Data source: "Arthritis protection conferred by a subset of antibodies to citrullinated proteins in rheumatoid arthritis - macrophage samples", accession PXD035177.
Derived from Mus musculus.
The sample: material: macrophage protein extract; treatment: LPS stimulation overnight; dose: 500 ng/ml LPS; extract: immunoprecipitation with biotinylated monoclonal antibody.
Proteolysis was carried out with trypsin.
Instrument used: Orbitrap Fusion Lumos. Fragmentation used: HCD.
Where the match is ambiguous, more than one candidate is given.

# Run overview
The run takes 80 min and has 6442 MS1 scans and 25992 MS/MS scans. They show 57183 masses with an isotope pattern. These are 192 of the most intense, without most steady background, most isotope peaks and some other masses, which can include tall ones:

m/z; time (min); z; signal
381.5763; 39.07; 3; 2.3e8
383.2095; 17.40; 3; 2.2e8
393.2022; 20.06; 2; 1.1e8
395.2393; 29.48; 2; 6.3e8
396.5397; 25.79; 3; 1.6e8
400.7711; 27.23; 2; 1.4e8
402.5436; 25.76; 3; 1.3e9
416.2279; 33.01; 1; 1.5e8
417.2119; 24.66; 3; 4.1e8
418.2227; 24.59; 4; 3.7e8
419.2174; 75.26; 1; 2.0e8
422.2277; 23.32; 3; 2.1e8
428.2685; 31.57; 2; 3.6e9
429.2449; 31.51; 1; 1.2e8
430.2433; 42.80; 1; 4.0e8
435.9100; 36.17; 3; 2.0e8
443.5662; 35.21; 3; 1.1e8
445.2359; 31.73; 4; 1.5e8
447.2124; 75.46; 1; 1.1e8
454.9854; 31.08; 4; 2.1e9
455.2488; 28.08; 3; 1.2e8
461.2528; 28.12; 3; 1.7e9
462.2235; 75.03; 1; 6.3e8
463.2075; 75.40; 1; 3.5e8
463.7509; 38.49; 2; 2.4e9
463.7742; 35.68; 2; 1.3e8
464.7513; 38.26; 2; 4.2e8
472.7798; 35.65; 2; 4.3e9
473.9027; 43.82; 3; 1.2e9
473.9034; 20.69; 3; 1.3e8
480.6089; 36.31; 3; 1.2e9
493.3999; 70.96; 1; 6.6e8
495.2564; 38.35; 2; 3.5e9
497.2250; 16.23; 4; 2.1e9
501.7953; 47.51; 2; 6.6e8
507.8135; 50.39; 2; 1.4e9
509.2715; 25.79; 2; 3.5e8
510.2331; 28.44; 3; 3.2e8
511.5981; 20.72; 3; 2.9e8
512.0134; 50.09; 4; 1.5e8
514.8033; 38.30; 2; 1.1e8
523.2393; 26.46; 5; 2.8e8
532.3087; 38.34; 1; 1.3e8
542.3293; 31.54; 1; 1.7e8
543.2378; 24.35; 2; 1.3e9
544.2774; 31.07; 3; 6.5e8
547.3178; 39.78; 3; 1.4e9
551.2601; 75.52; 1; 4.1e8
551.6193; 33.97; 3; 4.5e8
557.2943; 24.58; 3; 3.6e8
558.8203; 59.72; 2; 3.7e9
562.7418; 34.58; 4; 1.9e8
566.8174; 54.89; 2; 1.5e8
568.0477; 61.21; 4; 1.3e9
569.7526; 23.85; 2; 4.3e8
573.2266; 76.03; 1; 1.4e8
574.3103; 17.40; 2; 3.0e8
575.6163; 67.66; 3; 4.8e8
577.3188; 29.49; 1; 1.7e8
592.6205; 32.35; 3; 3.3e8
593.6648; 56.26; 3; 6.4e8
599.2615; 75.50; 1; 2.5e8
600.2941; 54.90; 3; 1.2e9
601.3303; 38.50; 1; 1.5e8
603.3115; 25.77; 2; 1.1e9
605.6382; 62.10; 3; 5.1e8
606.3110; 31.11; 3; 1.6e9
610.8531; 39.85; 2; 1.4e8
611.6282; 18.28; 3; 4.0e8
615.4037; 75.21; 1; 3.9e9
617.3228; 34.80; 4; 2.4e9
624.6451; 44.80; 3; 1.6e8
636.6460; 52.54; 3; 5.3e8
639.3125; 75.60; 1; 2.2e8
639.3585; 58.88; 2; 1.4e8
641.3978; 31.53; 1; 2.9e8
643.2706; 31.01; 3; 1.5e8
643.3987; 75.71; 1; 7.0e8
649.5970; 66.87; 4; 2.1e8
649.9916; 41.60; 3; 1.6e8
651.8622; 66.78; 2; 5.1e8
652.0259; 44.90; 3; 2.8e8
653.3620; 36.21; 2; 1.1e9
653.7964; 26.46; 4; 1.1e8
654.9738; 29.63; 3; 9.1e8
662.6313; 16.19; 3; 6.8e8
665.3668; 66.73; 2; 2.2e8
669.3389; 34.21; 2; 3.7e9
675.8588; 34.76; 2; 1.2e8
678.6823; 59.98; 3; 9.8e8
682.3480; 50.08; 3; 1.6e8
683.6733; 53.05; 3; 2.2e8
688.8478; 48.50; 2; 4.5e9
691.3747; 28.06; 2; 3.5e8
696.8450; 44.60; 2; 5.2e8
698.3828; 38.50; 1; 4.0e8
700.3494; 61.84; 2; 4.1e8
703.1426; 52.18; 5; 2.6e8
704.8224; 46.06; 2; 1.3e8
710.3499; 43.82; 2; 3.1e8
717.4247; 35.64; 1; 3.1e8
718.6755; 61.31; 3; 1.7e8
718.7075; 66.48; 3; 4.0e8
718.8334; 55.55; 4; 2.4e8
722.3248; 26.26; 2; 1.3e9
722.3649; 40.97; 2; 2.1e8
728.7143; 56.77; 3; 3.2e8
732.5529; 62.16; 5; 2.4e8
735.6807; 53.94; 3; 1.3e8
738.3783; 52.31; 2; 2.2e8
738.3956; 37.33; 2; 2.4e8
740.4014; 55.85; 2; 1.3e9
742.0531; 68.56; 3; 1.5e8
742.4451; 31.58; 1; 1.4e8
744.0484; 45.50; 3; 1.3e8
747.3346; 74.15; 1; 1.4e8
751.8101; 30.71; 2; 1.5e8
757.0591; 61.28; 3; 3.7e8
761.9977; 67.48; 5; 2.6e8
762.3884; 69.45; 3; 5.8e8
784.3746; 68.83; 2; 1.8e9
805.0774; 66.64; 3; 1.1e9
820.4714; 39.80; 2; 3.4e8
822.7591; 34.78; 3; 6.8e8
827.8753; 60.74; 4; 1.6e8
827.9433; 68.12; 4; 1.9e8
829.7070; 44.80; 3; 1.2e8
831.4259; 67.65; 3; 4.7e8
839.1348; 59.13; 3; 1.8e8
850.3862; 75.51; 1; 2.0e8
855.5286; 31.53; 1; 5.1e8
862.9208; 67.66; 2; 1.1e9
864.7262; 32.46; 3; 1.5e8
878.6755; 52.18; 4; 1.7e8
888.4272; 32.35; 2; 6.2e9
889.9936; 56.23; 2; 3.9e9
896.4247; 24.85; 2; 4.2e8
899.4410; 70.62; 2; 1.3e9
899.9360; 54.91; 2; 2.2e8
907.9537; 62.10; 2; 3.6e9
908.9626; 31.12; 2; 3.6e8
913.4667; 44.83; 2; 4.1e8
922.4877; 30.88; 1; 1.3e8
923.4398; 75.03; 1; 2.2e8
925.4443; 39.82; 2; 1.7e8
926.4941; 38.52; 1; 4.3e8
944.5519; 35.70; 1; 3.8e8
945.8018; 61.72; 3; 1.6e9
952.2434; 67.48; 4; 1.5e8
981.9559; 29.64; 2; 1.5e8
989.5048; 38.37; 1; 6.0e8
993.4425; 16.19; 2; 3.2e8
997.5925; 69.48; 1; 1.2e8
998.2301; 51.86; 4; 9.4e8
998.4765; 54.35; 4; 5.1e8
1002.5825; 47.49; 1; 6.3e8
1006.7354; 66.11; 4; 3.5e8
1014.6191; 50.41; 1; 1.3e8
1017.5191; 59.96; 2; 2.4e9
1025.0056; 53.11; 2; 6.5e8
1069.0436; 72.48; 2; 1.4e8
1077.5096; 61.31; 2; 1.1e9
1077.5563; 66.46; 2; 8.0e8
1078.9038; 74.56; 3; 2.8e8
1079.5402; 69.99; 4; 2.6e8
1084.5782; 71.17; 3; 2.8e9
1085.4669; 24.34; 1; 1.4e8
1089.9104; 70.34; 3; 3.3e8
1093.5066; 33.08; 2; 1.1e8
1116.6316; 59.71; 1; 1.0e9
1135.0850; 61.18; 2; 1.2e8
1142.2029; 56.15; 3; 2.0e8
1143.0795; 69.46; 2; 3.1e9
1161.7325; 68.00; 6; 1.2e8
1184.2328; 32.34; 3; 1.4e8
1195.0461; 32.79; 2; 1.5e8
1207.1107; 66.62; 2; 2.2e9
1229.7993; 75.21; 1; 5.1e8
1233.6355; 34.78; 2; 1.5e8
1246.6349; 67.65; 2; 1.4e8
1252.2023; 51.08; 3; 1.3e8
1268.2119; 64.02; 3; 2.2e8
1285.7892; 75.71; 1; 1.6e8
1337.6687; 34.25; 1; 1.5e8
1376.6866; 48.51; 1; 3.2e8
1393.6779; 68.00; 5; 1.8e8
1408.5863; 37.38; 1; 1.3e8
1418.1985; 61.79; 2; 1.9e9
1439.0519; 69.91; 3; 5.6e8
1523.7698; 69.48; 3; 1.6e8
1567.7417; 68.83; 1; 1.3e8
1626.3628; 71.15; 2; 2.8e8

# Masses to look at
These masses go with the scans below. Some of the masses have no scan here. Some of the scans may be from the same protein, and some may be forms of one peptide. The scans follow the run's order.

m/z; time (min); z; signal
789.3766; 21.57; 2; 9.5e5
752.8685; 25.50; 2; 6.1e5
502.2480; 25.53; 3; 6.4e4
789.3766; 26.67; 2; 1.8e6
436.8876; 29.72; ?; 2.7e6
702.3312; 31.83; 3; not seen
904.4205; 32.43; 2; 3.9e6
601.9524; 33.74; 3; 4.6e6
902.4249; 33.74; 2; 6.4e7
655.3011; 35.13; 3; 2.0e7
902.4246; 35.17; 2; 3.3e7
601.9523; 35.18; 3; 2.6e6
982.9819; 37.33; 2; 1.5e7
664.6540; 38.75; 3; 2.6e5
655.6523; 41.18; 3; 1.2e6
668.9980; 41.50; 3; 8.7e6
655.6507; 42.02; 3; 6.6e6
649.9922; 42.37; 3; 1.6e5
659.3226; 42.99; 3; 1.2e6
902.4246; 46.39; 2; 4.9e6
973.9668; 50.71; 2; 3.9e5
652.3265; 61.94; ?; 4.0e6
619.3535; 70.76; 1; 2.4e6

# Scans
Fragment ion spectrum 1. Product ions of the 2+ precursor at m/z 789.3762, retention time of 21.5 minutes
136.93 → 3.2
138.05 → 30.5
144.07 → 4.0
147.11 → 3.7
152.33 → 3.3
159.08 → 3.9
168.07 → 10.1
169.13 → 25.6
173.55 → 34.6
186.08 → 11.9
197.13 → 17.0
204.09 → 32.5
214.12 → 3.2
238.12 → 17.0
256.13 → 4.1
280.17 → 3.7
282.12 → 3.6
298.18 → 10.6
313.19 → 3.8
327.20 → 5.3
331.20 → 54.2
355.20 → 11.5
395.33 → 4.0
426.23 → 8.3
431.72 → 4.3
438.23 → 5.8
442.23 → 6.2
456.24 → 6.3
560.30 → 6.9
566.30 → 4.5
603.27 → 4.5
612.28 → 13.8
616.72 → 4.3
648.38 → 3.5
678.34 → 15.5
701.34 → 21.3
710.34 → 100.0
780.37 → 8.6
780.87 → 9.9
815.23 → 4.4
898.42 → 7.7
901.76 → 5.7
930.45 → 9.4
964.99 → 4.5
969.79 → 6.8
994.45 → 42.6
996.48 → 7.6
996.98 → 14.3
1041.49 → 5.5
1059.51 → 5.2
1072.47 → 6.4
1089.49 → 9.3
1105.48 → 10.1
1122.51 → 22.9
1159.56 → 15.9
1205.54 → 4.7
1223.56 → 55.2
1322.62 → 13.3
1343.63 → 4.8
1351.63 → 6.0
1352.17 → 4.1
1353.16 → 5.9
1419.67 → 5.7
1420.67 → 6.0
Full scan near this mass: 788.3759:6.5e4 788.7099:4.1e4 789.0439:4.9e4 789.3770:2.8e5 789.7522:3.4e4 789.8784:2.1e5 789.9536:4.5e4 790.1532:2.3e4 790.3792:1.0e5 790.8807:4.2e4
Best match: GTPVTQGM(+15.99)ETTQPSK, near certain
Protein: Ig lambda-1 chain C region (P01843)
What each peak is: 147.11 = y1+ | 159.08 = b2+ | 169.13 = internal PV-CO | 197.13 = internal PV | 238.12 = b3-H2O+ | 256.13 = b3+ | 280.17 = internal TPV-H2O | 298.18 = internal TPV | 313.19 = y3-H2O+ | 327.20 = a4+ | 331.20 = y3+ | 355.20 = b4+ | 426.23 = internal PVTQ | 438.23 = b5-H2O+ | 442.23 = y4-NH3+ | 456.24 = b5+ | 560.30 = y5+ | 566.30 = b6-H2O+ | 603.27 = y11-H2O++ | 612.28 = y11++ | 678.34 = y13-CH4SO++ | 701.34 = y13-H2O++ | 710.34 = y13++ | 780.37 = prec-H2O++ | 780.87 = prec-H2O++ iso1 | 930.45 = y9-CH4SO+ | 994.45 = y9+ | 1105.48 = y10-NH3+ | 1122.51 = y10+ | 1159.56 = y11-CH4SO+ | 1205.54 = y11-H2O+ | 1223.56 = y11+ | 1322.62 = y12+ | 1419.67 = y13+ | 1420.67 = y13+ iso1

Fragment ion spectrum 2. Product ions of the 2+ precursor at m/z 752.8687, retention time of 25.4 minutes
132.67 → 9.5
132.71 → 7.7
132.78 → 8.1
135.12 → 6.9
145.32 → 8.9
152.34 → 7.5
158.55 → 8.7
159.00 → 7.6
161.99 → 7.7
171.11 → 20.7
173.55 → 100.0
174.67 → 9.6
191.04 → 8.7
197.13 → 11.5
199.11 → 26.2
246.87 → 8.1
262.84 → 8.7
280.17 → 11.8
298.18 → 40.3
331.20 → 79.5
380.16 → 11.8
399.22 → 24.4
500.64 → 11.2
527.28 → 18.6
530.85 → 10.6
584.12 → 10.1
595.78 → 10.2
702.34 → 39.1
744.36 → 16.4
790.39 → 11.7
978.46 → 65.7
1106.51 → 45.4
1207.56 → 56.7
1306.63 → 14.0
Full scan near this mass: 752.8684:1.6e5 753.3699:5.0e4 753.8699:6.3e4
Best match: TPVTQGMETTQPSK, near certain
Protein: Ig lambda-1 chain C region (P01843)
What each peak is: 171.11 = a2+ | 197.13 = internal PV | 199.11 = b2+ | 280.17 = b3-H2O+ | 298.18 = b3+ | 331.20 = y3+ | 399.22 = b4+ | 527.28 = b5+ | 595.78 = y11-NH3++ | 702.34 = y13++ | 744.36 = prec-NH3++ | 790.39 = y7+ | 978.46 = y9+ | 1106.51 = y10+ | 1207.56 = y11+ | 1306.63 = y12+

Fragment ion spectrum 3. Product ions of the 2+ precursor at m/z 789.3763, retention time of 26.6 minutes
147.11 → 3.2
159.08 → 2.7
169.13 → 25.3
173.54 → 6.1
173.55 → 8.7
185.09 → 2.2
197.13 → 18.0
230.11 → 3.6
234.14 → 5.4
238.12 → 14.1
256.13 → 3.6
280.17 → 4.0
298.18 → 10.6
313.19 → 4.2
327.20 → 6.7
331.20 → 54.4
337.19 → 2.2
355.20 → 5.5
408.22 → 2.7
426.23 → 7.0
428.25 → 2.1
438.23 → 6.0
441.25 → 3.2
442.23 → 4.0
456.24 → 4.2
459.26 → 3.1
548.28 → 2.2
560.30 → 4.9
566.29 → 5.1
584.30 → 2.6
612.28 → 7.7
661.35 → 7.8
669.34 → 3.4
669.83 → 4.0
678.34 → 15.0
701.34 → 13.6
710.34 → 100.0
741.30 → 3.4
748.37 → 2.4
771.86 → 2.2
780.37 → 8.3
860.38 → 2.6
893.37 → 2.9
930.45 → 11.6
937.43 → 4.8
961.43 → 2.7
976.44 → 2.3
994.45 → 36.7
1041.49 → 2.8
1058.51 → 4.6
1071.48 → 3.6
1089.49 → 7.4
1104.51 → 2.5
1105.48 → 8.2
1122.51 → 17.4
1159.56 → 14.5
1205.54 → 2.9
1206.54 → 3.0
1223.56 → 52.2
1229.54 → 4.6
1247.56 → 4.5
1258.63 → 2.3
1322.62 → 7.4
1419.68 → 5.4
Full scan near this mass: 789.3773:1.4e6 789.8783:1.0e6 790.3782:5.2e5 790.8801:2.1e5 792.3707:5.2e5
Same precursor as scan 1, but 5 min later. Shared peaks include scan 1's y5+, y9+, y10+, y11+, y11++, y12+, y13+ and y13++.
Best match: GTPVTQGM(+15.99)ETTQPSK, near certain
Protein: Ig lambda-1 chain C region (P01843)
What each peak is: 147.11 = y1+ | 159.08 = b2+ | 169.13 = internal PV-CO | 185.09 = internal PS | 197.13 = internal PV | 230.11 = internal TQ | 234.14 = y2+ | 238.12 = b3-H2O+ | 256.13 = b3+ | 280.17 = internal TPV-H2O | 298.18 = internal TPV | 313.19 = y3-H2O+ | 327.20 = a4+ | 331.20 = y3+ | 337.19 = b4-H2O+ | 355.20 = b4+ | 426.23 = internal PVTQ | 428.25 = a5+ | 438.23 = b5-H2O+ | 441.25 = y4-H2O+ | 442.23 = y4-NH3+ | 456.24 = b5+ | 459.26 = y4+ | 560.30 = y5+ | 566.29 = b6-H2O+ | 584.30 = b6+ | 612.28 = y11++ | 661.35 = y6+ | 678.34 = y13-CH4SO++ | 701.34 = y13-H2O++ | 710.34 = y13++ | 780.37 = prec-H2O++ | 930.45 = y9-CH4SO+ | 937.43 = y8+ | 976.44 = y9-H2O+ | 994.45 = y9+ | 1058.51 = y10-CH4SO+ | 1104.51 = y10-H2O+ | 1105.48 = y10-NH3+ | 1122.51 = y10+ | 1159.56 = y11-CH4SO+ | 1205.54 = y11-H2O+ | 1206.54 = y11-NH3+ | 1223.56 = y11+ | 1229.54 = b12-H2O+ | 1247.56 = b12+ | 1258.63 = y12-CH4SO+ | 1322.62 = y12+ | 1419.68 = y13+

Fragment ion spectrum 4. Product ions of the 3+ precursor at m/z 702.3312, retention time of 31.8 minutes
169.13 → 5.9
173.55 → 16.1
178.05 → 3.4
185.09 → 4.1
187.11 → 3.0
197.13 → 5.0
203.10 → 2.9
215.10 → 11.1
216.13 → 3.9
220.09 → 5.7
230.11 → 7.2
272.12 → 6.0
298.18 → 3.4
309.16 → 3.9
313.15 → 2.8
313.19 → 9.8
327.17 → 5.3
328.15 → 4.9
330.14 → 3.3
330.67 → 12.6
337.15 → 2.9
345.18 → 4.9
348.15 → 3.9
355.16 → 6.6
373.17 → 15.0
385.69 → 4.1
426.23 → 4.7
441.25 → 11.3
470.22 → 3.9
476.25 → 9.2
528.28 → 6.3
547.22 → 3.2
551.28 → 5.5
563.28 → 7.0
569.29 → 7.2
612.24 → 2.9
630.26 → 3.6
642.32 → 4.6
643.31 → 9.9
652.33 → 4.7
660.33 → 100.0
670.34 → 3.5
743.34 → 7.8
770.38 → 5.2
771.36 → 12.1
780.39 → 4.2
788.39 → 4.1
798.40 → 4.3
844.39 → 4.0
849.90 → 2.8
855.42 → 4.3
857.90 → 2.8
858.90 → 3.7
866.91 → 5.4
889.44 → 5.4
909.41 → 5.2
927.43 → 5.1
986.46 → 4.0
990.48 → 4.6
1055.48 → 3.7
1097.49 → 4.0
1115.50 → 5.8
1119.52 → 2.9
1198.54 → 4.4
Best match: VDGTPVTQGMETTQPSKQSN, near certain
Protein: Ig lambda-1 chain C region (P01843)
What each peak is: 169.13 = internal PV-CO | 185.09 = internal PS | 187.11 = a2+ | 197.13 = internal PV | 203.10 = internal TT | 215.10 = b2+ | 216.13 = internal SK | 220.09 = y2+ | 230.11 = y4-NH3++ | 272.12 = b3+ | 298.18 = internal TPV | 309.16 = internal TQP-H2O | 313.15 = internal QPS | 313.19 = internal PSK | 327.17 = internal TQP | 330.14 = y3-H2O+ | 330.67 = y6++ | 345.18 = a4+ | 348.15 = y3+ | 355.16 = b4-H2O+ | 373.17 = b4+ | 385.69 = y7-H2O++ | 426.23 = internal PVTQ | 441.25 = internal QPSK | 470.22 = b5+ | 476.25 = y4+ | 528.28 = internal PSKQS | 551.28 = b6-H2O+ | 563.28 = y5+ | 569.29 = b6+ | 642.32 = y6-H2O+ | 643.31 = y6-NH3+ | 652.33 = b7-H2O+ | 660.33 = y6+ | 670.34 = b7+ | 770.38 = y7-H2O+ | 771.36 = y7-NH3+ | 780.39 = b8-H2O+ | 788.39 = y7+ | 798.40 = b8+ | 855.42 = b9+ | 857.90 = y16-H2O++ | 866.91 = y16++ | 889.44 = y8+ | 986.46 = b10+ | 990.48 = y9+ | 1097.49 = b11-H2O+ | 1115.50 = b11+ | 1119.52 = y10+ | 1198.54 = b12-H2O+

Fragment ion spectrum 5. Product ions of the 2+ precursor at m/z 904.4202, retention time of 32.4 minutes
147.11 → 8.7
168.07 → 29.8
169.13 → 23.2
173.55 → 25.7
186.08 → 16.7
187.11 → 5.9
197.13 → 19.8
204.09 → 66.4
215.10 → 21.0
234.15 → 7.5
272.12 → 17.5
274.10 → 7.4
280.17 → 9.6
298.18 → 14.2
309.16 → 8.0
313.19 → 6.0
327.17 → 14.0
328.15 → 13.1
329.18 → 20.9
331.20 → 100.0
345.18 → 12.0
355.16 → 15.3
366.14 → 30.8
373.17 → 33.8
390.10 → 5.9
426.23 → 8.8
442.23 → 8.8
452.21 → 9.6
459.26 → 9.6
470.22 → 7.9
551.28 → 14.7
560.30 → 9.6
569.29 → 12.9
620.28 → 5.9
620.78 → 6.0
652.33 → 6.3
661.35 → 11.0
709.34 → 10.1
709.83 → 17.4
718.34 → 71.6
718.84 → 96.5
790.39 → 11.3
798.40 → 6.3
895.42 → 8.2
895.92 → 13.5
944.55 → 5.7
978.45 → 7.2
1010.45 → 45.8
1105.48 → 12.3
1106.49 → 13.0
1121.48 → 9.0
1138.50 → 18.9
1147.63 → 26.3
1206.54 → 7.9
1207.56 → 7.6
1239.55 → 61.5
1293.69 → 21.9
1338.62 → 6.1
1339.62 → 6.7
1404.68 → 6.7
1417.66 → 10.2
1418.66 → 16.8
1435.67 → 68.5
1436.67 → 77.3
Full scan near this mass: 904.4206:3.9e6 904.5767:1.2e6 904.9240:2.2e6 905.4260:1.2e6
Against scan 4, this peptide measures about 297.15 Da lighter. Shared peaks include that scan's b2+, b3+, b4+, b5+, b6+ and b8+. Moved by the same mass, divided by the ion's charge: scan 4's y16++ to 718.34 (y13++ here).
Best match: VDGTPVTQGM(+31.99)ETTQPSK, very likely
Protein: Ig lambda-1 chain C region (P01843)
What each peak is: 147.11 = y1+ | 169.13 = internal PV-CO | 187.11 = a2+ | 197.13 = internal PV | 215.10 = b2+ | 234.15 = y2+ | 272.12 = b3+ | 274.10 = internal DGT | 280.17 = internal TPV-H2O | 298.18 = internal TPV | 309.16 = internal TQP-H2O | 313.19 = y3-H2O+ | 327.17 = internal TQP | 329.18 = internal VTQ | 331.20 = y3+ | 345.18 = a4+ | 355.16 = b4-H2O+ | 373.17 = b4+ | 426.23 = internal PVTQ | 442.23 = y4-NH3+ | 452.21 = b5-H2O+ | 459.26 = y4+ | 470.22 = b5+ | 551.28 = b6-H2O+ | 560.30 = y5+ | 569.29 = b6+ | 620.28 = y11++ | 620.78 = y11++ iso1 | 652.33 = b7-H2O+ | 661.35 = y6+ | 709.34 = y13-H2O++ | 709.83 = y13-H2O++ iso1 | 718.34 = y13++ | 718.84 = y13++ iso1 | 790.39 = y7+ | 798.40 = b8+ | 895.42 = prec-H2O++ | 895.92 = prec-H2O++ iso1 | 1010.45 = y9+ | 1121.48 = y10-NH3+ | 1138.50 = y10+ | 1239.55 = y11+ | 1338.62 = y12+ | 1339.62 = y12+ iso1 | 1417.66 = y13-H2O+ | 1418.66 = y13-H2O+ iso1 | 1435.67 = y13+ | 1436.67 = y13+ iso1

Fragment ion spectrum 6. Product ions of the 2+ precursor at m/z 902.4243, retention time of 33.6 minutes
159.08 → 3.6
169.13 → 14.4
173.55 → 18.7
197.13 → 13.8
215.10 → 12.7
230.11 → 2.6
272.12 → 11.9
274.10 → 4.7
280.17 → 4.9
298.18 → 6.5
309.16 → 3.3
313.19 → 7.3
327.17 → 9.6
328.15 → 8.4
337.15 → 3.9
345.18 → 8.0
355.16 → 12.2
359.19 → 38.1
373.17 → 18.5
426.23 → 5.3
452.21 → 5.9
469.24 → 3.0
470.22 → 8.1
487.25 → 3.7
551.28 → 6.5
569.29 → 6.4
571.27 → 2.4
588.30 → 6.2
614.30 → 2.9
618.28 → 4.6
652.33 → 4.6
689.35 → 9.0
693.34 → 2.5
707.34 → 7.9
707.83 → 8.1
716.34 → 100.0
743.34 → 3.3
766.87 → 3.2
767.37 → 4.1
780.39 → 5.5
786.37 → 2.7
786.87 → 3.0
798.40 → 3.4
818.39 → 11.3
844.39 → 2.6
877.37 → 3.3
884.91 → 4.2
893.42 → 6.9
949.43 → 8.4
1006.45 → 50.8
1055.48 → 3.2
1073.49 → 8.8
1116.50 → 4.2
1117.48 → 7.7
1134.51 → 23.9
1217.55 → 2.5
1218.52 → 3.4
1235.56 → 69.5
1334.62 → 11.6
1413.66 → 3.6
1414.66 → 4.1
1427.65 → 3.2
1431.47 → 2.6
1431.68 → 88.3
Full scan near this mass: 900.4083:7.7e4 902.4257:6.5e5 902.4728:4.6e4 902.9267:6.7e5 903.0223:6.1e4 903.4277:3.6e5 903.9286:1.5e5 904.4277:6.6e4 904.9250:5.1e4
Against scan 5, the neutral mass is about 3.99 Da lighter. Shared peaks include that scan's b2+, b3+, b4+, b5+, b6+ and b8+. Shifted by that mass, divided by the ion's charge: scan 5's y9+ to 1006.45, y10+ to 1134.51, y11+ to 1235.56, y11++ to 618.28, y12+ to 1334.62.
Best match: VDGTPVTQGMETTQPS(+27.99)K, very likely
Protein: Ig lambda-1 chain C region (P01843)
What each peak is: 159.08 = internal GT | 169.13 = internal PV-CO | 197.13 = internal PV | 215.10 = b2+ | 230.11 = internal TQ | 272.12 = b3+ | 274.10 = internal DGT | 280.17 = internal TPV-H2O | 298.18 = internal TPV | 309.16 = internal TQP-H2O | 327.17 = internal TQP | 345.18 = a4+ | 355.16 = b4-H2O+ | 359.19 = y3+ | 373.17 = b4+ | 426.23 = internal PVTQ | 452.21 = b5-H2O+ | 469.24 = y4-H2O+ | 470.22 = b5+ | 487.25 = y4+ | 551.28 = b6-H2O+ | 569.29 = b6+ | 571.27 = y5-NH3+ | 588.30 = y5+ | 614.30 = internal PVTQGM | 618.28 = y11++ | 652.33 = b7-H2O+ | 689.35 = y6+ | 707.34 = y13-H2O++ | 707.83 = y13-NH3++ | 716.34 = y13++ | 766.87 = y14++ | 767.37 = y14++ iso1 | 780.39 = b8-H2O+ | 786.37 = y15-H2O++ | 786.87 = y15-NH3++ | 798.40 = b8+ | 818.39 = y7+ | 893.42 = prec-H2O++ | 949.43 = y8+ | 1006.45 = y9+ | 1116.50 = y10-H2O+ | 1117.48 = y10-NH3+ | 1134.51 = y10+ | 1217.55 = y11-H2O+ | 1218.52 = y11-NH3+ | 1235.56 = y11+ | 1334.62 = y12+ | 1413.66 = y13-H2O+ | 1414.66 = y13-NH3+ | 1427.65 = b14-H2O+ | 1431.68 = y13+

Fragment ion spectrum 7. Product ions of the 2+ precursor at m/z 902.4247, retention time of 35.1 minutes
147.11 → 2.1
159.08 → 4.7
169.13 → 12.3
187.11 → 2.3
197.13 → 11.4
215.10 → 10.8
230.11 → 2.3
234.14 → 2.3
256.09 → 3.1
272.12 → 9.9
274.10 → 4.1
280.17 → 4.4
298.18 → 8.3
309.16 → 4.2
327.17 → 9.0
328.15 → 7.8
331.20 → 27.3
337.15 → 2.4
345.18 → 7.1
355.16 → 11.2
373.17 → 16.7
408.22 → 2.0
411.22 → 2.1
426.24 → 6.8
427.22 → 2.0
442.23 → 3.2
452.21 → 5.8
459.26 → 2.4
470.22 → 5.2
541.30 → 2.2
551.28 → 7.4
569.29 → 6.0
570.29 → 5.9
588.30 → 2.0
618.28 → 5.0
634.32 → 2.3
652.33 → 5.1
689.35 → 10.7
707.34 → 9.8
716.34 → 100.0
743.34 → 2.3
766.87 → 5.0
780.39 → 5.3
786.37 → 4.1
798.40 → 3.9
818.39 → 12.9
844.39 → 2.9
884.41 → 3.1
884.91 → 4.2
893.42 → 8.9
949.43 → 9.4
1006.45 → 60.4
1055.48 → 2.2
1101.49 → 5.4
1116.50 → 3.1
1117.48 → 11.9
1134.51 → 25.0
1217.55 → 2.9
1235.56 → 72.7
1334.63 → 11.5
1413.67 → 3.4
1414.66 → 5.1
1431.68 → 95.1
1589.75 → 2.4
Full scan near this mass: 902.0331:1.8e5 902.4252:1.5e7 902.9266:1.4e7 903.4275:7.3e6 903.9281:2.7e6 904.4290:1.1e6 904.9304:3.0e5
The same precursor as scan 6, but 2 min later. A modification may sit on another residue here, which would move the fragments between the two sites. Shared peaks include that scan's y9+, y10+, y11+, y11++, y12+, y13+, y13++ and y14++.
Best match: VDGTPVTQGMETT(+27.99)QPSK, very likely
Protein: Ig lambda-1 chain C region (P01843)
What each peak is: 147.11 = y1+ | 159.08 = internal GT | 169.13 = internal PV-CO | 187.11 = a2+ | 197.13 = internal PV | 215.10 = b2+ | 230.11 = internal TQ | 234.14 = y2+ | 256.09 = internal DGT-H2O | 272.12 = b3+ | 274.10 = internal DGT | 280.17 = internal TPV-H2O | 298.18 = internal TPV | 331.20 = y3+ | 345.18 = a4+ | 355.16 = b4-H2O+ | 373.17 = b4+ | 426.24 = internal PVTQ | 442.23 = y4-NH3+ | 452.21 = b5-H2O+ | 459.26 = y4+ | 470.22 = b5+ | 541.30 = a6+ | 551.28 = b6-H2O+ | 569.29 = b6+ | 570.29 = y5-H2O+ | 588.30 = y5+ | 618.28 = y11++ | 652.33 = b7-H2O+ | 689.35 = y6+ | 707.34 = y13-H2O++ | 716.34 = y13++ | 766.87 = y14++ | 780.39 = b8-H2O+ | 786.37 = y15-H2O++ | 798.40 = b8+ | 818.39 = y7+ | 893.42 = prec-H2O++ | 949.43 = y8+ | 1006.45 = y9+ | 1116.50 = y10-H2O+ | 1117.48 = y10-NH3+ | 1134.51 = y10+ | 1217.55 = y11-H2O+ | 1235.56 = y11+ | 1334.63 = y12+ | 1413.67 = y13-H2O+ | 1414.66 = y13-NH3+ | 1431.68 = y13+ | 1589.75 = y15+

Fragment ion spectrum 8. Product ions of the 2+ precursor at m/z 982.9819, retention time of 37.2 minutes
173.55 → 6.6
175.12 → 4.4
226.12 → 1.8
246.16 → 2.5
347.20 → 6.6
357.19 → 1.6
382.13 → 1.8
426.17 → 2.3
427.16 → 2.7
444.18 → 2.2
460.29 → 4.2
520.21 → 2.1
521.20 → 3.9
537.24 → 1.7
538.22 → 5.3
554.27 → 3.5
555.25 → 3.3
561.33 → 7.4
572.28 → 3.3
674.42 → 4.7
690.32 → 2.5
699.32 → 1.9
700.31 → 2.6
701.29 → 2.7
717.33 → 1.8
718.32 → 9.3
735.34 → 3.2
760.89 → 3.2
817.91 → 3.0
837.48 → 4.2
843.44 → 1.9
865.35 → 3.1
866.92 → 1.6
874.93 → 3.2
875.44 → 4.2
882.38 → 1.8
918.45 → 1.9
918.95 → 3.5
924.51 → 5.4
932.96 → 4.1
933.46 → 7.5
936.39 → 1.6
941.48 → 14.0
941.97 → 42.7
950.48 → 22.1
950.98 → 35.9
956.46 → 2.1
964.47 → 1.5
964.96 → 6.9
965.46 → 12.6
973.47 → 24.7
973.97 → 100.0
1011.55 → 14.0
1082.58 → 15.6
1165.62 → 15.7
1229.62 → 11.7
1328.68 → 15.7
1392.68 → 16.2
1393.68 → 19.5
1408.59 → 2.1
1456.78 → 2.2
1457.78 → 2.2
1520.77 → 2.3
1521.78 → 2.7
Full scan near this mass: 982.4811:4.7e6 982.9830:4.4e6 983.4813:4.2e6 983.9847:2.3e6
Best match: QSNNKYM(+15.99)ASSYLTLTAR via the M+1 peak, near certain
Protein: Ig lambda-1 chain C region (P01843)
What each peak is: 175.12 = y1+ | 246.16 = y2+ | 347.20 = y3+ | 357.19 = internal NNK | 426.17 = b4-H2O+ | 427.16 = b4-NH3+ | 444.18 = b4+ | 460.29 = y4+ | 554.27 = b5-H2O+ | 555.25 = b5-NH3+ | 561.33 = y5+ | 572.28 = b5+ | 674.42 = y6+ | 717.33 = b6-H2O+ | 718.32 = b6-NH3+ | 735.34 = b6+ | 760.89 = y13++ | 817.91 = y14++ | 837.48 = y7+ | 865.35 = b7-NH3+ | 874.93 = y15++ | 875.44 = y15++ iso1 | 882.38 = b7+ | 918.45 = y16++ | 918.95 = y16++ iso1 | 924.51 = y8+ | 936.39 = b8-NH3+ | 950.48 = prec-CH4SO++ | 950.98 = prec-CH4SO++ iso1 | 973.47 = prec-H2O++ | 973.97 = prec-NH3++ | 1011.55 = y9+ | 1082.58 = y10+ | 1165.62 = y11-CH4SO+ | 1229.62 = y11+ | 1328.68 = y12-CH4SO+ | 1392.68 = y12+ | 1393.68 = y12+ iso1 | 1456.78 = y13-CH4SO+ | 1457.78 = y13-CH4SO+ iso1 | 1520.77 = y13+ | 1521.78 = y13+ iso1

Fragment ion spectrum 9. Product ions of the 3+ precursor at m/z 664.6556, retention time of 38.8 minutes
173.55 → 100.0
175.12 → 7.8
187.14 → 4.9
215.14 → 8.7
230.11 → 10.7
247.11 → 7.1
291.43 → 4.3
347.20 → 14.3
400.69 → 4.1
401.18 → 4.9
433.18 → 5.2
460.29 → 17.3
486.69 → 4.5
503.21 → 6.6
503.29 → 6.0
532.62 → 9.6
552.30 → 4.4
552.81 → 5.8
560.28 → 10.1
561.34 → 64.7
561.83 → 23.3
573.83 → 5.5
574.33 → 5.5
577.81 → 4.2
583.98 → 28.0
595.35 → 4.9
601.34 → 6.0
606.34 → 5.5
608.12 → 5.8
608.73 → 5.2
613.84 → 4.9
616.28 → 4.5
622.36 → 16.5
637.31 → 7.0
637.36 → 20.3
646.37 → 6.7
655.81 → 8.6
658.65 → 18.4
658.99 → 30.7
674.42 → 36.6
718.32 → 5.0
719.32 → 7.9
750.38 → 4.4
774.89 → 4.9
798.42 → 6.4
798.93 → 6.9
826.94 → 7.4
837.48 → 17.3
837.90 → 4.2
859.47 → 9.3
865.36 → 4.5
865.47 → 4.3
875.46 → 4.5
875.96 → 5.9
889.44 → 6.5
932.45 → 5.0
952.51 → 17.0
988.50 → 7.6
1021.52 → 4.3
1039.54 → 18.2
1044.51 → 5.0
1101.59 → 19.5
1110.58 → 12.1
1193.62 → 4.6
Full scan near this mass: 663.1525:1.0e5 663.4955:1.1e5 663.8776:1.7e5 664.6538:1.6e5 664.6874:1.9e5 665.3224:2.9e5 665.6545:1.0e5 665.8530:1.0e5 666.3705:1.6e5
Best match: QSNNKYM(+15.99)ASS(+27.99)YLTLTAR, very likely
Protein: Ig lambda-1 chain C region (P01843)
What each peak is: 175.12 = y1+ | 347.20 = y3+ | 433.18 = b7-NH3++ | 460.29 = y4+ | 561.34 = y5+ | 658.65 = prec-H2O+++ | 658.99 = prec-NH3+++ | 674.42 = y6+ | 718.32 = b6-NH3+ | 774.89 = y13++ | 837.48 = y7+ | 865.36 = b7-NH3+ | 932.45 = y16++ | 952.51 = y8+ | 1039.54 = y9+ | 1110.58 = y10+ | 1193.62 = y11-CH4SO+

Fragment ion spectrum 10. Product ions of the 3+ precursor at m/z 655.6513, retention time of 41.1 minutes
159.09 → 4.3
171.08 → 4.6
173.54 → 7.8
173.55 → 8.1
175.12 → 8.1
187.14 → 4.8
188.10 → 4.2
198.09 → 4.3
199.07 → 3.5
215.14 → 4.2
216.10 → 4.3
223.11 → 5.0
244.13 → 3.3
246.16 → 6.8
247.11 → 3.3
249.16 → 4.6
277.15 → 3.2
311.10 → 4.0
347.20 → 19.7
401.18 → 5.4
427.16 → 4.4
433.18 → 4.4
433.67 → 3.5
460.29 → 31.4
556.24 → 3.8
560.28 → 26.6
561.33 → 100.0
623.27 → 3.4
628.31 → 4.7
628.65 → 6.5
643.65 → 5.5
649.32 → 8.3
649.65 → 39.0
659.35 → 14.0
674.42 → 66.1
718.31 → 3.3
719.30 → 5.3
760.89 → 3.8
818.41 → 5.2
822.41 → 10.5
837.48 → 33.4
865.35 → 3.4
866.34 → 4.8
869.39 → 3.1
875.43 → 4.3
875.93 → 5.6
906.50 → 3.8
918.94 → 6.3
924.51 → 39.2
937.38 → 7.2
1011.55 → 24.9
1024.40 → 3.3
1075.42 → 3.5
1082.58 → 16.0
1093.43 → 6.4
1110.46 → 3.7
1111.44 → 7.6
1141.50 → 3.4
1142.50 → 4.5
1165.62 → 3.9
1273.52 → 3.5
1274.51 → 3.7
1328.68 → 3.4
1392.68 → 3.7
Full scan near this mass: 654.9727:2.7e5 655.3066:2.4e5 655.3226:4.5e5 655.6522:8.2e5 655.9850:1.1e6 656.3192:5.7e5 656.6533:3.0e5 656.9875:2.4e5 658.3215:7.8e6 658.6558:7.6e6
Compared with scan 9, this peptide measures about 27.01 Da lighter. Shared peaks include that scan's y1+, y3+, y4+, y5+, y6+ and y7+. Moved by the same mass, divided by the ion's charge: scan 9's y16++ to 918.94.
Best match: QSNN(+0.98)KYM(+15.99)ASSYLTLTAR, very likely; or QSN(+0.98)NKYM(+15.99)ASSYLTLTAR, long shot
Protein: Ig lambda-1 chain C region (P01843)
What each peak is, taking the likeliest candidate: 175.12 = y1+ | 187.14 = internal LT-CO | 188.10 = a2+ | 198.09 = b2-H2O+ | 199.07 = b2-NH3+ | 215.14 = internal LT | 216.10 = b2+ | 244.13 = internal N(+0.98)K | 246.16 = y2+ | 249.16 = internal YL-CO | 277.15 = internal YL | 311.10 = internal YM(+15.99) | 347.20 = y3+ | 427.16 = b4-H2O+ | 433.18 = b7-H2O++ | 433.67 = b7-NH3++ | 460.29 = y4+ | 556.24 = b5-NH3+ | 561.33 = y5+ | 649.65 = prec-H2O+++ | 674.42 = y6+ | 718.31 = b6-H2O+ | 719.30 = b6-NH3+ | 760.89 = y13++ | 818.41 = y14++ | 837.48 = y7+ | 865.35 = b7-H2O+ | 866.34 = b7-NH3+ | 875.43 = y15++ | 875.93 = y15++ iso1 | 906.50 = y8-H2O+ | 918.94 = y16++ | 924.51 = y8+ | 937.38 = b8-NH3+ | 1011.55 = y9+ | 1024.40 = b9-NH3+ | 1082.58 = y10+ | 1111.44 = b10-NH3+ | 1165.62 = y11-CH4SO+ | 1273.52 = b11-H2O+ | 1274.51 = b11-NH3+ | 1328.68 = y12-CH4SO+ | 1392.68 = y12+

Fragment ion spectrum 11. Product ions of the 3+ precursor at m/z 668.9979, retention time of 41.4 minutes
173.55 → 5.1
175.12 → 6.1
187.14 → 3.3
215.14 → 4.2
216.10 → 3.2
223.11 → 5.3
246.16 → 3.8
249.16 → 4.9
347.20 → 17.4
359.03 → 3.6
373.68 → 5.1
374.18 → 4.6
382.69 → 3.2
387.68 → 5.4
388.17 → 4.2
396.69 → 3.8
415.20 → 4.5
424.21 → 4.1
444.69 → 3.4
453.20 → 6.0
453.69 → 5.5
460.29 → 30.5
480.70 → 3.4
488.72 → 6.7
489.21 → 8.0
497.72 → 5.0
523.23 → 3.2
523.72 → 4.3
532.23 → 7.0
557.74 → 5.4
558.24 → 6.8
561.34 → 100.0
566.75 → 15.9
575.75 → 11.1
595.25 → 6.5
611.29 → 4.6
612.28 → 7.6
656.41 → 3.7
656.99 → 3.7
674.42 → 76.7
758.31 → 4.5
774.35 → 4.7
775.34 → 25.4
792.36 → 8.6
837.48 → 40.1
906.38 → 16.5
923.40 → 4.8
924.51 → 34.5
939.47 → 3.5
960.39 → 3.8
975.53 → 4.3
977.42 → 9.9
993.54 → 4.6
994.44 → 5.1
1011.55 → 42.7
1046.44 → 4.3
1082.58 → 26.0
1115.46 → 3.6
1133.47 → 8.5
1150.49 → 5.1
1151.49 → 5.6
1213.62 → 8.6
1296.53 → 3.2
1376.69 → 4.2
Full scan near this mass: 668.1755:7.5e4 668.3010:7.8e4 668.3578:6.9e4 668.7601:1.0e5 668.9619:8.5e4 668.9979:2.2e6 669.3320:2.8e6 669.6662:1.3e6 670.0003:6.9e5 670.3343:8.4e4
Relative to scan 9, the neutral mass is about 13.03 Da heavier. Recurring here: that scan's y1+, y3+, y4+, y5+, y6+ and y7+.
Best match: QSNNK(+57.02)YMASSYLTLTAR, likely; or (+57.02)-QSNNKYMASSYLTLTAR, long shot
Protein: Ig lambda-1 chain C region (P01843), if the peptide is right
What each peak is, taking the likeliest candidate: 175.12 = y1+ | 187.14 = internal LT-CO | 215.14 = internal LT | 216.10 = b2+ | 246.16 = y2+ | 347.20 = y3+ | 387.68 = b6-H2O++ | 388.17 = b6-NH3++ | 396.69 = b6++ | 453.20 = b7-H2O++ | 453.69 = b7-NH3++ | 460.29 = y4+ | 488.72 = b8-H2O++ | 489.21 = b8-NH3++ | 497.72 = b8++ | 532.23 = b9-H2O++ | 561.34 = y5+ | 575.75 = b10-H2O++ | 611.29 = b5-H2O+ | 612.28 = b5-NH3+ | 656.41 = y6-H2O+ | 674.42 = y6+ | 774.35 = b6-H2O+ | 775.34 = b6-NH3+ | 792.36 = b6+ | 837.48 = y7+ | 906.38 = b7-NH3+ | 923.40 = b7+ | 924.51 = y8+ | 977.42 = b8-NH3+ | 993.54 = y9-H2O+ | 994.44 = b8+ | 1011.55 = y9+ | 1082.58 = y10+ | 1150.49 = b10-H2O+ | 1151.49 = b10-NH3+ | 1213.62 = y11+ | 1376.69 = y12+

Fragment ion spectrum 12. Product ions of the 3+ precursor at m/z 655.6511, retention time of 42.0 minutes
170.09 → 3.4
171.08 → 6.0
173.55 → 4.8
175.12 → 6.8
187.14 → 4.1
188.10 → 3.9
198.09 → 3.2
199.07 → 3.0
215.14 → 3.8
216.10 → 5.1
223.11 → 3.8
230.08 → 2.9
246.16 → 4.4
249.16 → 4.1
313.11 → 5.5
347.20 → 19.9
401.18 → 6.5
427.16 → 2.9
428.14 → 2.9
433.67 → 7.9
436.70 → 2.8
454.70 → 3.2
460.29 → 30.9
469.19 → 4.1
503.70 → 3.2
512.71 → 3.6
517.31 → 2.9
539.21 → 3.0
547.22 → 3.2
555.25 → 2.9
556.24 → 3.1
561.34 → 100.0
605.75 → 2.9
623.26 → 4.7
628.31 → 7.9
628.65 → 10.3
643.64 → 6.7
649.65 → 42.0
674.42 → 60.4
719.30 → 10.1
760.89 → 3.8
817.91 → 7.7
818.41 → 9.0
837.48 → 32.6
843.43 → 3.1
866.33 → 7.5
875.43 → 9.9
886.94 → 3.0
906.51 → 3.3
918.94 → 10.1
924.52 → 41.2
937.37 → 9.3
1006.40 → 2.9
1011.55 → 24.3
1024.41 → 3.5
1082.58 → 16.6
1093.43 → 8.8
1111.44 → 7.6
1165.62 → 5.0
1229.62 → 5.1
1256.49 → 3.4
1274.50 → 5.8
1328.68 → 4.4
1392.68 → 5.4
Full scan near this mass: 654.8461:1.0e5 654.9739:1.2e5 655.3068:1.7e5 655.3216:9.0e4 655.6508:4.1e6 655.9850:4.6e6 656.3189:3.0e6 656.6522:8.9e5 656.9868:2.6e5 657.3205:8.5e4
Same precursor as scan 10. A modification may sit on another residue here, which would move the fragments between the two sites. The peaks in common include that scan's y7+, y8+, y9+, y10+, y12+, y13++, y15++ and y16++.
Best match: QSN(+0.98)NKYM(+15.99)ASSYLTLTAR, likely; or QSNN(+0.98)KYM(+15.99)ASSYLTLTAR, long shot
Protein: Ig lambda-1 chain C region (P01843)
What each peak is, taking the likeliest candidate: 175.12 = y1+ | 187.14 = internal LT-CO | 188.10 = a2+ | 198.09 = b2-H2O+ | 199.07 = b2-NH3+ | 215.14 = internal LT | 216.10 = b2+ | 230.08 = internal N(+0.98)N | 246.16 = y2+ | 313.11 = b3-H2O+ | 347.20 = y3+ | 427.16 = b4-H2O+ | 428.14 = b4-NH3+ | 433.67 = b7-NH3++ | 460.29 = y4+ | 469.19 = b8-NH3++ | 512.71 = b9-NH3++ | 555.25 = b5-H2O+ | 556.24 = b5-NH3+ | 561.34 = y5+ | 649.65 = prec-H2O+++ | 674.42 = y6+ | 719.30 = b6-NH3+ | 760.89 = y13++ | 817.91 = y14++ | 818.41 = y14++ iso1 | 837.48 = y7+ | 843.43 = y15-CH4SO++ | 866.33 = b7-NH3+ | 875.43 = y15++ | 886.94 = y16-CH4SO++ | 906.51 = y8-H2O+ | 918.94 = y16++ | 924.52 = y8+ | 937.37 = b8-NH3+ | 1011.55 = y9+ | 1024.41 = b9-NH3+ | 1082.58 = y10+ | 1111.44 = b10-NH3+ | 1165.62 = y11-CH4SO+ | 1229.62 = y11+ | 1274.50 = b11-NH3+ | 1328.68 = y12-CH4SO+ | 1392.68 = y12+

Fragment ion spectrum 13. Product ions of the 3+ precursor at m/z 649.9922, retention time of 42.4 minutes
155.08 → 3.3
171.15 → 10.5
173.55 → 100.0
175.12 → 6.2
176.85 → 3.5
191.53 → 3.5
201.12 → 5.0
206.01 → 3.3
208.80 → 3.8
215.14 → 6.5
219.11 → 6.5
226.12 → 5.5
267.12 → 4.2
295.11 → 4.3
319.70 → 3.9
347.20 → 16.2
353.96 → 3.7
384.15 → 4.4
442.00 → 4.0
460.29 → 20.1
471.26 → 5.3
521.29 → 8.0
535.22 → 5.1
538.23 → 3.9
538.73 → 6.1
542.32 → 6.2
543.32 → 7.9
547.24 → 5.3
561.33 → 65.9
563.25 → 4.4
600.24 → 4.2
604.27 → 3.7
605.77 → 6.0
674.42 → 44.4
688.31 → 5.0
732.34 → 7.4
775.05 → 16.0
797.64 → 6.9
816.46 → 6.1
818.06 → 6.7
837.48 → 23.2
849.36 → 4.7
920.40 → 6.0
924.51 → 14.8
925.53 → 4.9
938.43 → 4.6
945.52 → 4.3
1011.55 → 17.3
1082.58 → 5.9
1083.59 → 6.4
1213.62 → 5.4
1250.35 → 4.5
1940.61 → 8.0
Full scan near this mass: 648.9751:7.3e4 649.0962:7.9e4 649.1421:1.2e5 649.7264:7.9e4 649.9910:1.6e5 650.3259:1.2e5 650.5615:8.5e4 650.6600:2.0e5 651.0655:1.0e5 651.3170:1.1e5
Compared with scan 10, this peptide measures about 16.98 Da lighter. Recurring here: scan 10's y3+, y4+, y5+, y6+, y7+, y8+, y9+ and y10+.
Best match: QSNNKYMASSYLTLTAR, near certain
Protein: Ig lambda-1 chain C region (P01843)
What each peak is: 175.12 = y1+ | 215.14 = internal LT | 267.12 = internal YM-CO | 295.11 = internal YM | 347.20 = y3+ | 460.29 = y4+ | 543.32 = y5-H2O+ | 547.24 = b10-H2O++ | 561.33 = y5+ | 674.42 = y6+ | 837.48 = y7+ | 849.36 = b7-NH3+ | 924.51 = y8+ | 1011.55 = y9+ | 1082.58 = y10+ | 1083.59 = y10+ iso1 | 1213.62 = y11+

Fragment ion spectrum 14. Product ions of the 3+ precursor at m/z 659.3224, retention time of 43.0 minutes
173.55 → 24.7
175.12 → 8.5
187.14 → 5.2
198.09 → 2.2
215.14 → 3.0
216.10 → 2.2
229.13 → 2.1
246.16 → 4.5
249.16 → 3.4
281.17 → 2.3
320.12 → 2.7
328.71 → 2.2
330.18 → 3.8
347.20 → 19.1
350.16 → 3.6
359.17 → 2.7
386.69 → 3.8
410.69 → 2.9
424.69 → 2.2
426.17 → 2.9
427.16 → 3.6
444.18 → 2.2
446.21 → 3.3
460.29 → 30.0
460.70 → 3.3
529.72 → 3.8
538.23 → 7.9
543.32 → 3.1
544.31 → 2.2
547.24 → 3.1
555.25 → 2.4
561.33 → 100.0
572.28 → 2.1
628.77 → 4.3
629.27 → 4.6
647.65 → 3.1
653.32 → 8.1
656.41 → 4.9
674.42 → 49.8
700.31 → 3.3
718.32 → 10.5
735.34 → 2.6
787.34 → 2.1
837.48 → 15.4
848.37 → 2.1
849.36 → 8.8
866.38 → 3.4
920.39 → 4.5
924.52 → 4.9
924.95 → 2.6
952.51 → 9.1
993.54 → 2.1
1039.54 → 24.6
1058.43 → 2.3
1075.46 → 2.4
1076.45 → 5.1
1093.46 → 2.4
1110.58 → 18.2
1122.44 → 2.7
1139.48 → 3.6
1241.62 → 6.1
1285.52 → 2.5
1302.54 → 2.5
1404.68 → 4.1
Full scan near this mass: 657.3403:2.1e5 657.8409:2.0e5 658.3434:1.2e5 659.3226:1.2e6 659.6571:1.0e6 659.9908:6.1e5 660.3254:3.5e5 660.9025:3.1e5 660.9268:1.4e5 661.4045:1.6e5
Best match: QSNNKYMASS(+27.99)YLTLTAR, toss-up; or QSNNKYMAS(+27.99)SYLTLTAR, toss-up
Protein: Ig lambda-1 chain C region (P01843)
What each peak is, taking the likeliest candidate: 175.12 = y1+ | 187.14 = internal LT-CO | 198.09 = b2-H2O+ | 215.14 = internal LT | 216.10 = b2+ | 229.13 = y2-NH3+ | 246.16 = y2+ | 281.17 = y5++ | 328.71 = y6-H2O++ | 330.18 = y3-NH3+ | 347.20 = y3+ | 359.17 = b6-H2O++ | 424.69 = b7-H2O++ | 426.17 = b4-H2O+ | 427.16 = b4-NH3+ | 444.18 = b4+ | 460.29 = y4+ | 460.70 = b8-NH3++ | 543.32 = y5-H2O+ | 544.31 = y5-NH3+ | 555.25 = b5-NH3+ | 561.33 = y5+ | 572.28 = b5+ | 653.32 = prec-H2O+++ | 656.41 = y6-H2O+ | 674.42 = y6+ | 718.32 = b6-NH3+ | 735.34 = b6+ | 837.48 = y7+ | 848.37 = b7-H2O+ | 849.36 = b7-NH3+ | 866.38 = b7+ | 920.39 = b8-NH3+ | 952.51 = y8+ | 1039.54 = y9+ | 1110.58 = y10+ | 1122.44 = b10-NH3+ | 1139.48 = b10+ | 1241.62 = y11+ | 1285.52 = b11-NH3+ | 1302.54 = b11+ | 1404.68 = y12+

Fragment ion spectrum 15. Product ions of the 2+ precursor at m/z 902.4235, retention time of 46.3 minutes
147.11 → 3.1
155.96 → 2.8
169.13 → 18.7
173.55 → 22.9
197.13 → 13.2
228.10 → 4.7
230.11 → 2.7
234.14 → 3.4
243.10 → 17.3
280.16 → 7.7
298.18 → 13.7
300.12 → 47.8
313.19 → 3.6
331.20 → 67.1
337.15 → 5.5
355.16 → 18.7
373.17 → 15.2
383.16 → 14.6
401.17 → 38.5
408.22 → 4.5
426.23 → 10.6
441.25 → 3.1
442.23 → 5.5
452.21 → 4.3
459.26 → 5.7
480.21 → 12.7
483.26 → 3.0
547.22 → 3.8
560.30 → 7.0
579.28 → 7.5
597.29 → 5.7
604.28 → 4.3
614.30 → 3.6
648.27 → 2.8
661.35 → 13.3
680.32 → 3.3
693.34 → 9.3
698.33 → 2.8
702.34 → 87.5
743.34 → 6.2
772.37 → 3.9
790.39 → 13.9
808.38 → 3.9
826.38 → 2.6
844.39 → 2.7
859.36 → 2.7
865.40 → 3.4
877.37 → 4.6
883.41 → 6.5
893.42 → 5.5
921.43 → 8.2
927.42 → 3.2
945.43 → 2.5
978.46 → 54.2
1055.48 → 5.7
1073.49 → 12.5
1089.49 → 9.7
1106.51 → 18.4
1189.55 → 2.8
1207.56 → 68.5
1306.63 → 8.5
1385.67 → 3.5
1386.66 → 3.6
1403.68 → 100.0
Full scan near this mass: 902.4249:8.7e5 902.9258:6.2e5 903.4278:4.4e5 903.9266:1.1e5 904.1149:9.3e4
The same precursor as scan 7, but 11 min later. A modification may sit on another residue here, which would move the fragments between the two sites. The peaks in common include that scan's y1+, y2+, y3+ and y4+.
Best match: (+27.99)-VDGTPVTQGMETTQPSK, very likely
Protein: Ig lambda-1 chain C region (P01843)
What each peak is: 147.11 = y1+ | 169.13 = internal PV-CO | 197.13 = internal PV | 230.11 = internal TQ | 234.14 = y2+ | 243.10 = b2+ | 280.16 = internal TPV-H2O | 298.18 = internal TPV | 300.12 = b3+ | 313.19 = y3-H2O+ | 331.20 = y3+ | 373.17 = a4+ | 383.16 = b4-H2O+ | 401.17 = b4+ | 426.23 = internal PVTQ | 441.25 = y4-H2O+ | 442.23 = y4-NH3+ | 452.21 = y8-H2O++ | 459.26 = y4+ | 480.21 = b5-H2O+ | 483.26 = internal PVTQG | 560.30 = y5+ | 579.28 = b6-H2O+ | 597.29 = b6+ | 604.28 = y11++ | 614.30 = internal PVTQGM | 661.35 = y6+ | 680.32 = b7-H2O+ | 693.34 = y13-H2O++ | 698.33 = b7+ | 702.34 = y13++ | 790.39 = y7+ | 808.38 = b8-H2O+ | 865.40 = b9-H2O+ | 883.41 = b9+ | 893.42 = prec-H2O++ | 921.43 = y8+ | 978.46 = y9+ | 1089.49 = y10-NH3+ | 1106.51 = y10+ | 1189.55 = y11-H2O+ | 1207.56 = y11+ | 1306.63 = y12+ | 1385.67 = y13-H2O+ | 1386.66 = y13-NH3+ | 1403.68 = y13+

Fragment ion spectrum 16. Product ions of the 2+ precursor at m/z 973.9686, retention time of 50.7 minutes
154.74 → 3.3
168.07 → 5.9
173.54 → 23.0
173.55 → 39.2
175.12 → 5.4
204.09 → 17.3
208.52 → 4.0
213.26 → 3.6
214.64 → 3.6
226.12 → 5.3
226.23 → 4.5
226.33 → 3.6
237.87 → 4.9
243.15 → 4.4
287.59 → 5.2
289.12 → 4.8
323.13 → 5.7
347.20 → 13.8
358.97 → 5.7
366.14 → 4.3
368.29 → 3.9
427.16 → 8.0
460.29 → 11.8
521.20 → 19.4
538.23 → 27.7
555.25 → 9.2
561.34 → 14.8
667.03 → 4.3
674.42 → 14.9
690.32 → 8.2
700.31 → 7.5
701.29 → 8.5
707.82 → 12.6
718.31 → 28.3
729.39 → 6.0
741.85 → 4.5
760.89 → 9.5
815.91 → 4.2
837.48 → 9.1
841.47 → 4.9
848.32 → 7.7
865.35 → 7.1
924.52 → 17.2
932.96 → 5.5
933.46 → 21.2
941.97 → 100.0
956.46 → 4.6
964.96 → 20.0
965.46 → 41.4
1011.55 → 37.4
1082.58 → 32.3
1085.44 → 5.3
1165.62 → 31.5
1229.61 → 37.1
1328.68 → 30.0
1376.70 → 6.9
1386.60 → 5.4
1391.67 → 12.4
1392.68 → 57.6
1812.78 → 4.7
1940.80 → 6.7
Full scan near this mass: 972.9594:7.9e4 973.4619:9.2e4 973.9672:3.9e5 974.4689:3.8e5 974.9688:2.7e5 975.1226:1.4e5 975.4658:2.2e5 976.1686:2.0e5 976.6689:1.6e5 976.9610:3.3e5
Compared with scan 13, this peptide measures about 1.03 Da lighter. Shared peaks include that scan's y3+, y4+, y5+, y6+, y7+, y8+, y9+ and y10+.
Best match: (-17.03)-QSNNKYM(+15.99)ASSYLTLTAR, near certain
Protein: Ig lambda-1 chain C region (P01843)
What each peak is: 175.12 = y1+ | 243.15 = internal NK | 347.20 = y3+ | 427.16 = b4+ | 460.29 = y4+ | 538.23 = b5-NH3+ | 555.25 = b5+ | 561.34 = y5+ | 674.42 = y6+ | 690.32 = a6+ | 700.31 = b6-H2O+ | 701.29 = b6-NH3+ | 718.31 = b6+ | 760.89 = y13++ | 837.48 = y7+ | 848.32 = b7-NH3+ | 865.35 = b7+ | 924.52 = y8+ | 941.97 = prec-CH4SO++ | 964.96 = prec-H2O++ | 965.46 = prec-NH3++ | 1011.55 = y9+ | 1082.58 = y10+ | 1165.62 = y11-CH4SO+ | 1229.61 = y11+ | 1328.68 = y12-CH4SO+ | 1386.60 = b12+ | 1392.68 = y12+

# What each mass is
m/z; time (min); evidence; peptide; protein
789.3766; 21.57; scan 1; GTPVTQGM(+15.99)ETTQPSK; Ig lambda-1 chain C region (P01843)
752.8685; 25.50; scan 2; TPVTQGMETTQPSK; Ig lambda-1 chain C region (P01843)
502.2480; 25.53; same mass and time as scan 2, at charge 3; TPVTQGMETTQPSK; Ig lambda-1 chain C region (P01843)
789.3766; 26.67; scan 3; GTPVTQGM(+15.99)ETTQPSK; Ig lambda-1 chain C region (P01843)
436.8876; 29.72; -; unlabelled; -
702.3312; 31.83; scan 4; VDGTPVTQGMETTQPSKQSN; Ig lambda-1 chain C region (P01843)
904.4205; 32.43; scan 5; VDGTPVTQGM(+31.99)ETTQPSK; Ig lambda-1 chain C region (P01843)
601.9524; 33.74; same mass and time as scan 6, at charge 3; VDGTPVTQGMETTQPS(+27.99)K; Ig lambda-1 chain C region (P01843)
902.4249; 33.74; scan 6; VDGTPVTQGMETTQPS(+27.99)K; Ig lambda-1 chain C region (P01843)
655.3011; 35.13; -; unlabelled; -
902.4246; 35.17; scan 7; VDGTPVTQGMETT(+27.99)QPSK; Ig lambda-1 chain C region (P01843)
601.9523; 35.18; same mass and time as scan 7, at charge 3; VDGTPVTQGMETT(+27.99)QPSK; Ig lambda-1 chain C region (P01843)
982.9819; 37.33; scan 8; QSNNKYM(+15.99)ASSYLTLTAR via the M+1 peak; Ig lambda-1 chain C region (P01843)
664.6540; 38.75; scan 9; QSNNKYM(+15.99)ASS(+27.99)YLTLTAR; Ig lambda-1 chain C region (P01843)
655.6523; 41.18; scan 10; QSNN(+0.98)KYM(+15.99)ASSYLTLTAR (site uncertain); Ig lambda-1 chain C region (P01843)
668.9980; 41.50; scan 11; QSNNK(+57.02)YMASSYLTLTAR (uncertain); Ig lambda-1 chain C region (P01843), if the peptide is right
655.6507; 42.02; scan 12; QSN(+0.98)NKYM(+15.99)ASSYLTLTAR (site uncertain); Ig lambda-1 chain C region (P01843)
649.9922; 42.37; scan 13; QSNNKYMASSYLTLTAR; Ig lambda-1 chain C region (P01843)
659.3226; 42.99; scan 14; QSNNKYMASS(+27.99)YLTLTAR (site uncertain); Ig lambda-1 chain C region (P01843)
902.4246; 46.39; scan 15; (+27.99)-VDGTPVTQGMETTQPSK; Ig lambda-1 chain C region (P01843)
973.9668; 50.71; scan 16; (-17.03)-QSNNKYM(+15.99)ASSYLTLTAR; Ig lambda-1 chain C region (P01843)
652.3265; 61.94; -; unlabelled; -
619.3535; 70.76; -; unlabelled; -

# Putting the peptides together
- Scans 1, 2, 3, 4, 5, 6, 7, 8, 9, 10, 12, 13, 14, 15 and 16: 5 peptides of Ig lambda-1 chain C region (P01843). These scans cover residues 43-76 of its 105 residues. Scan 11 may belong here too.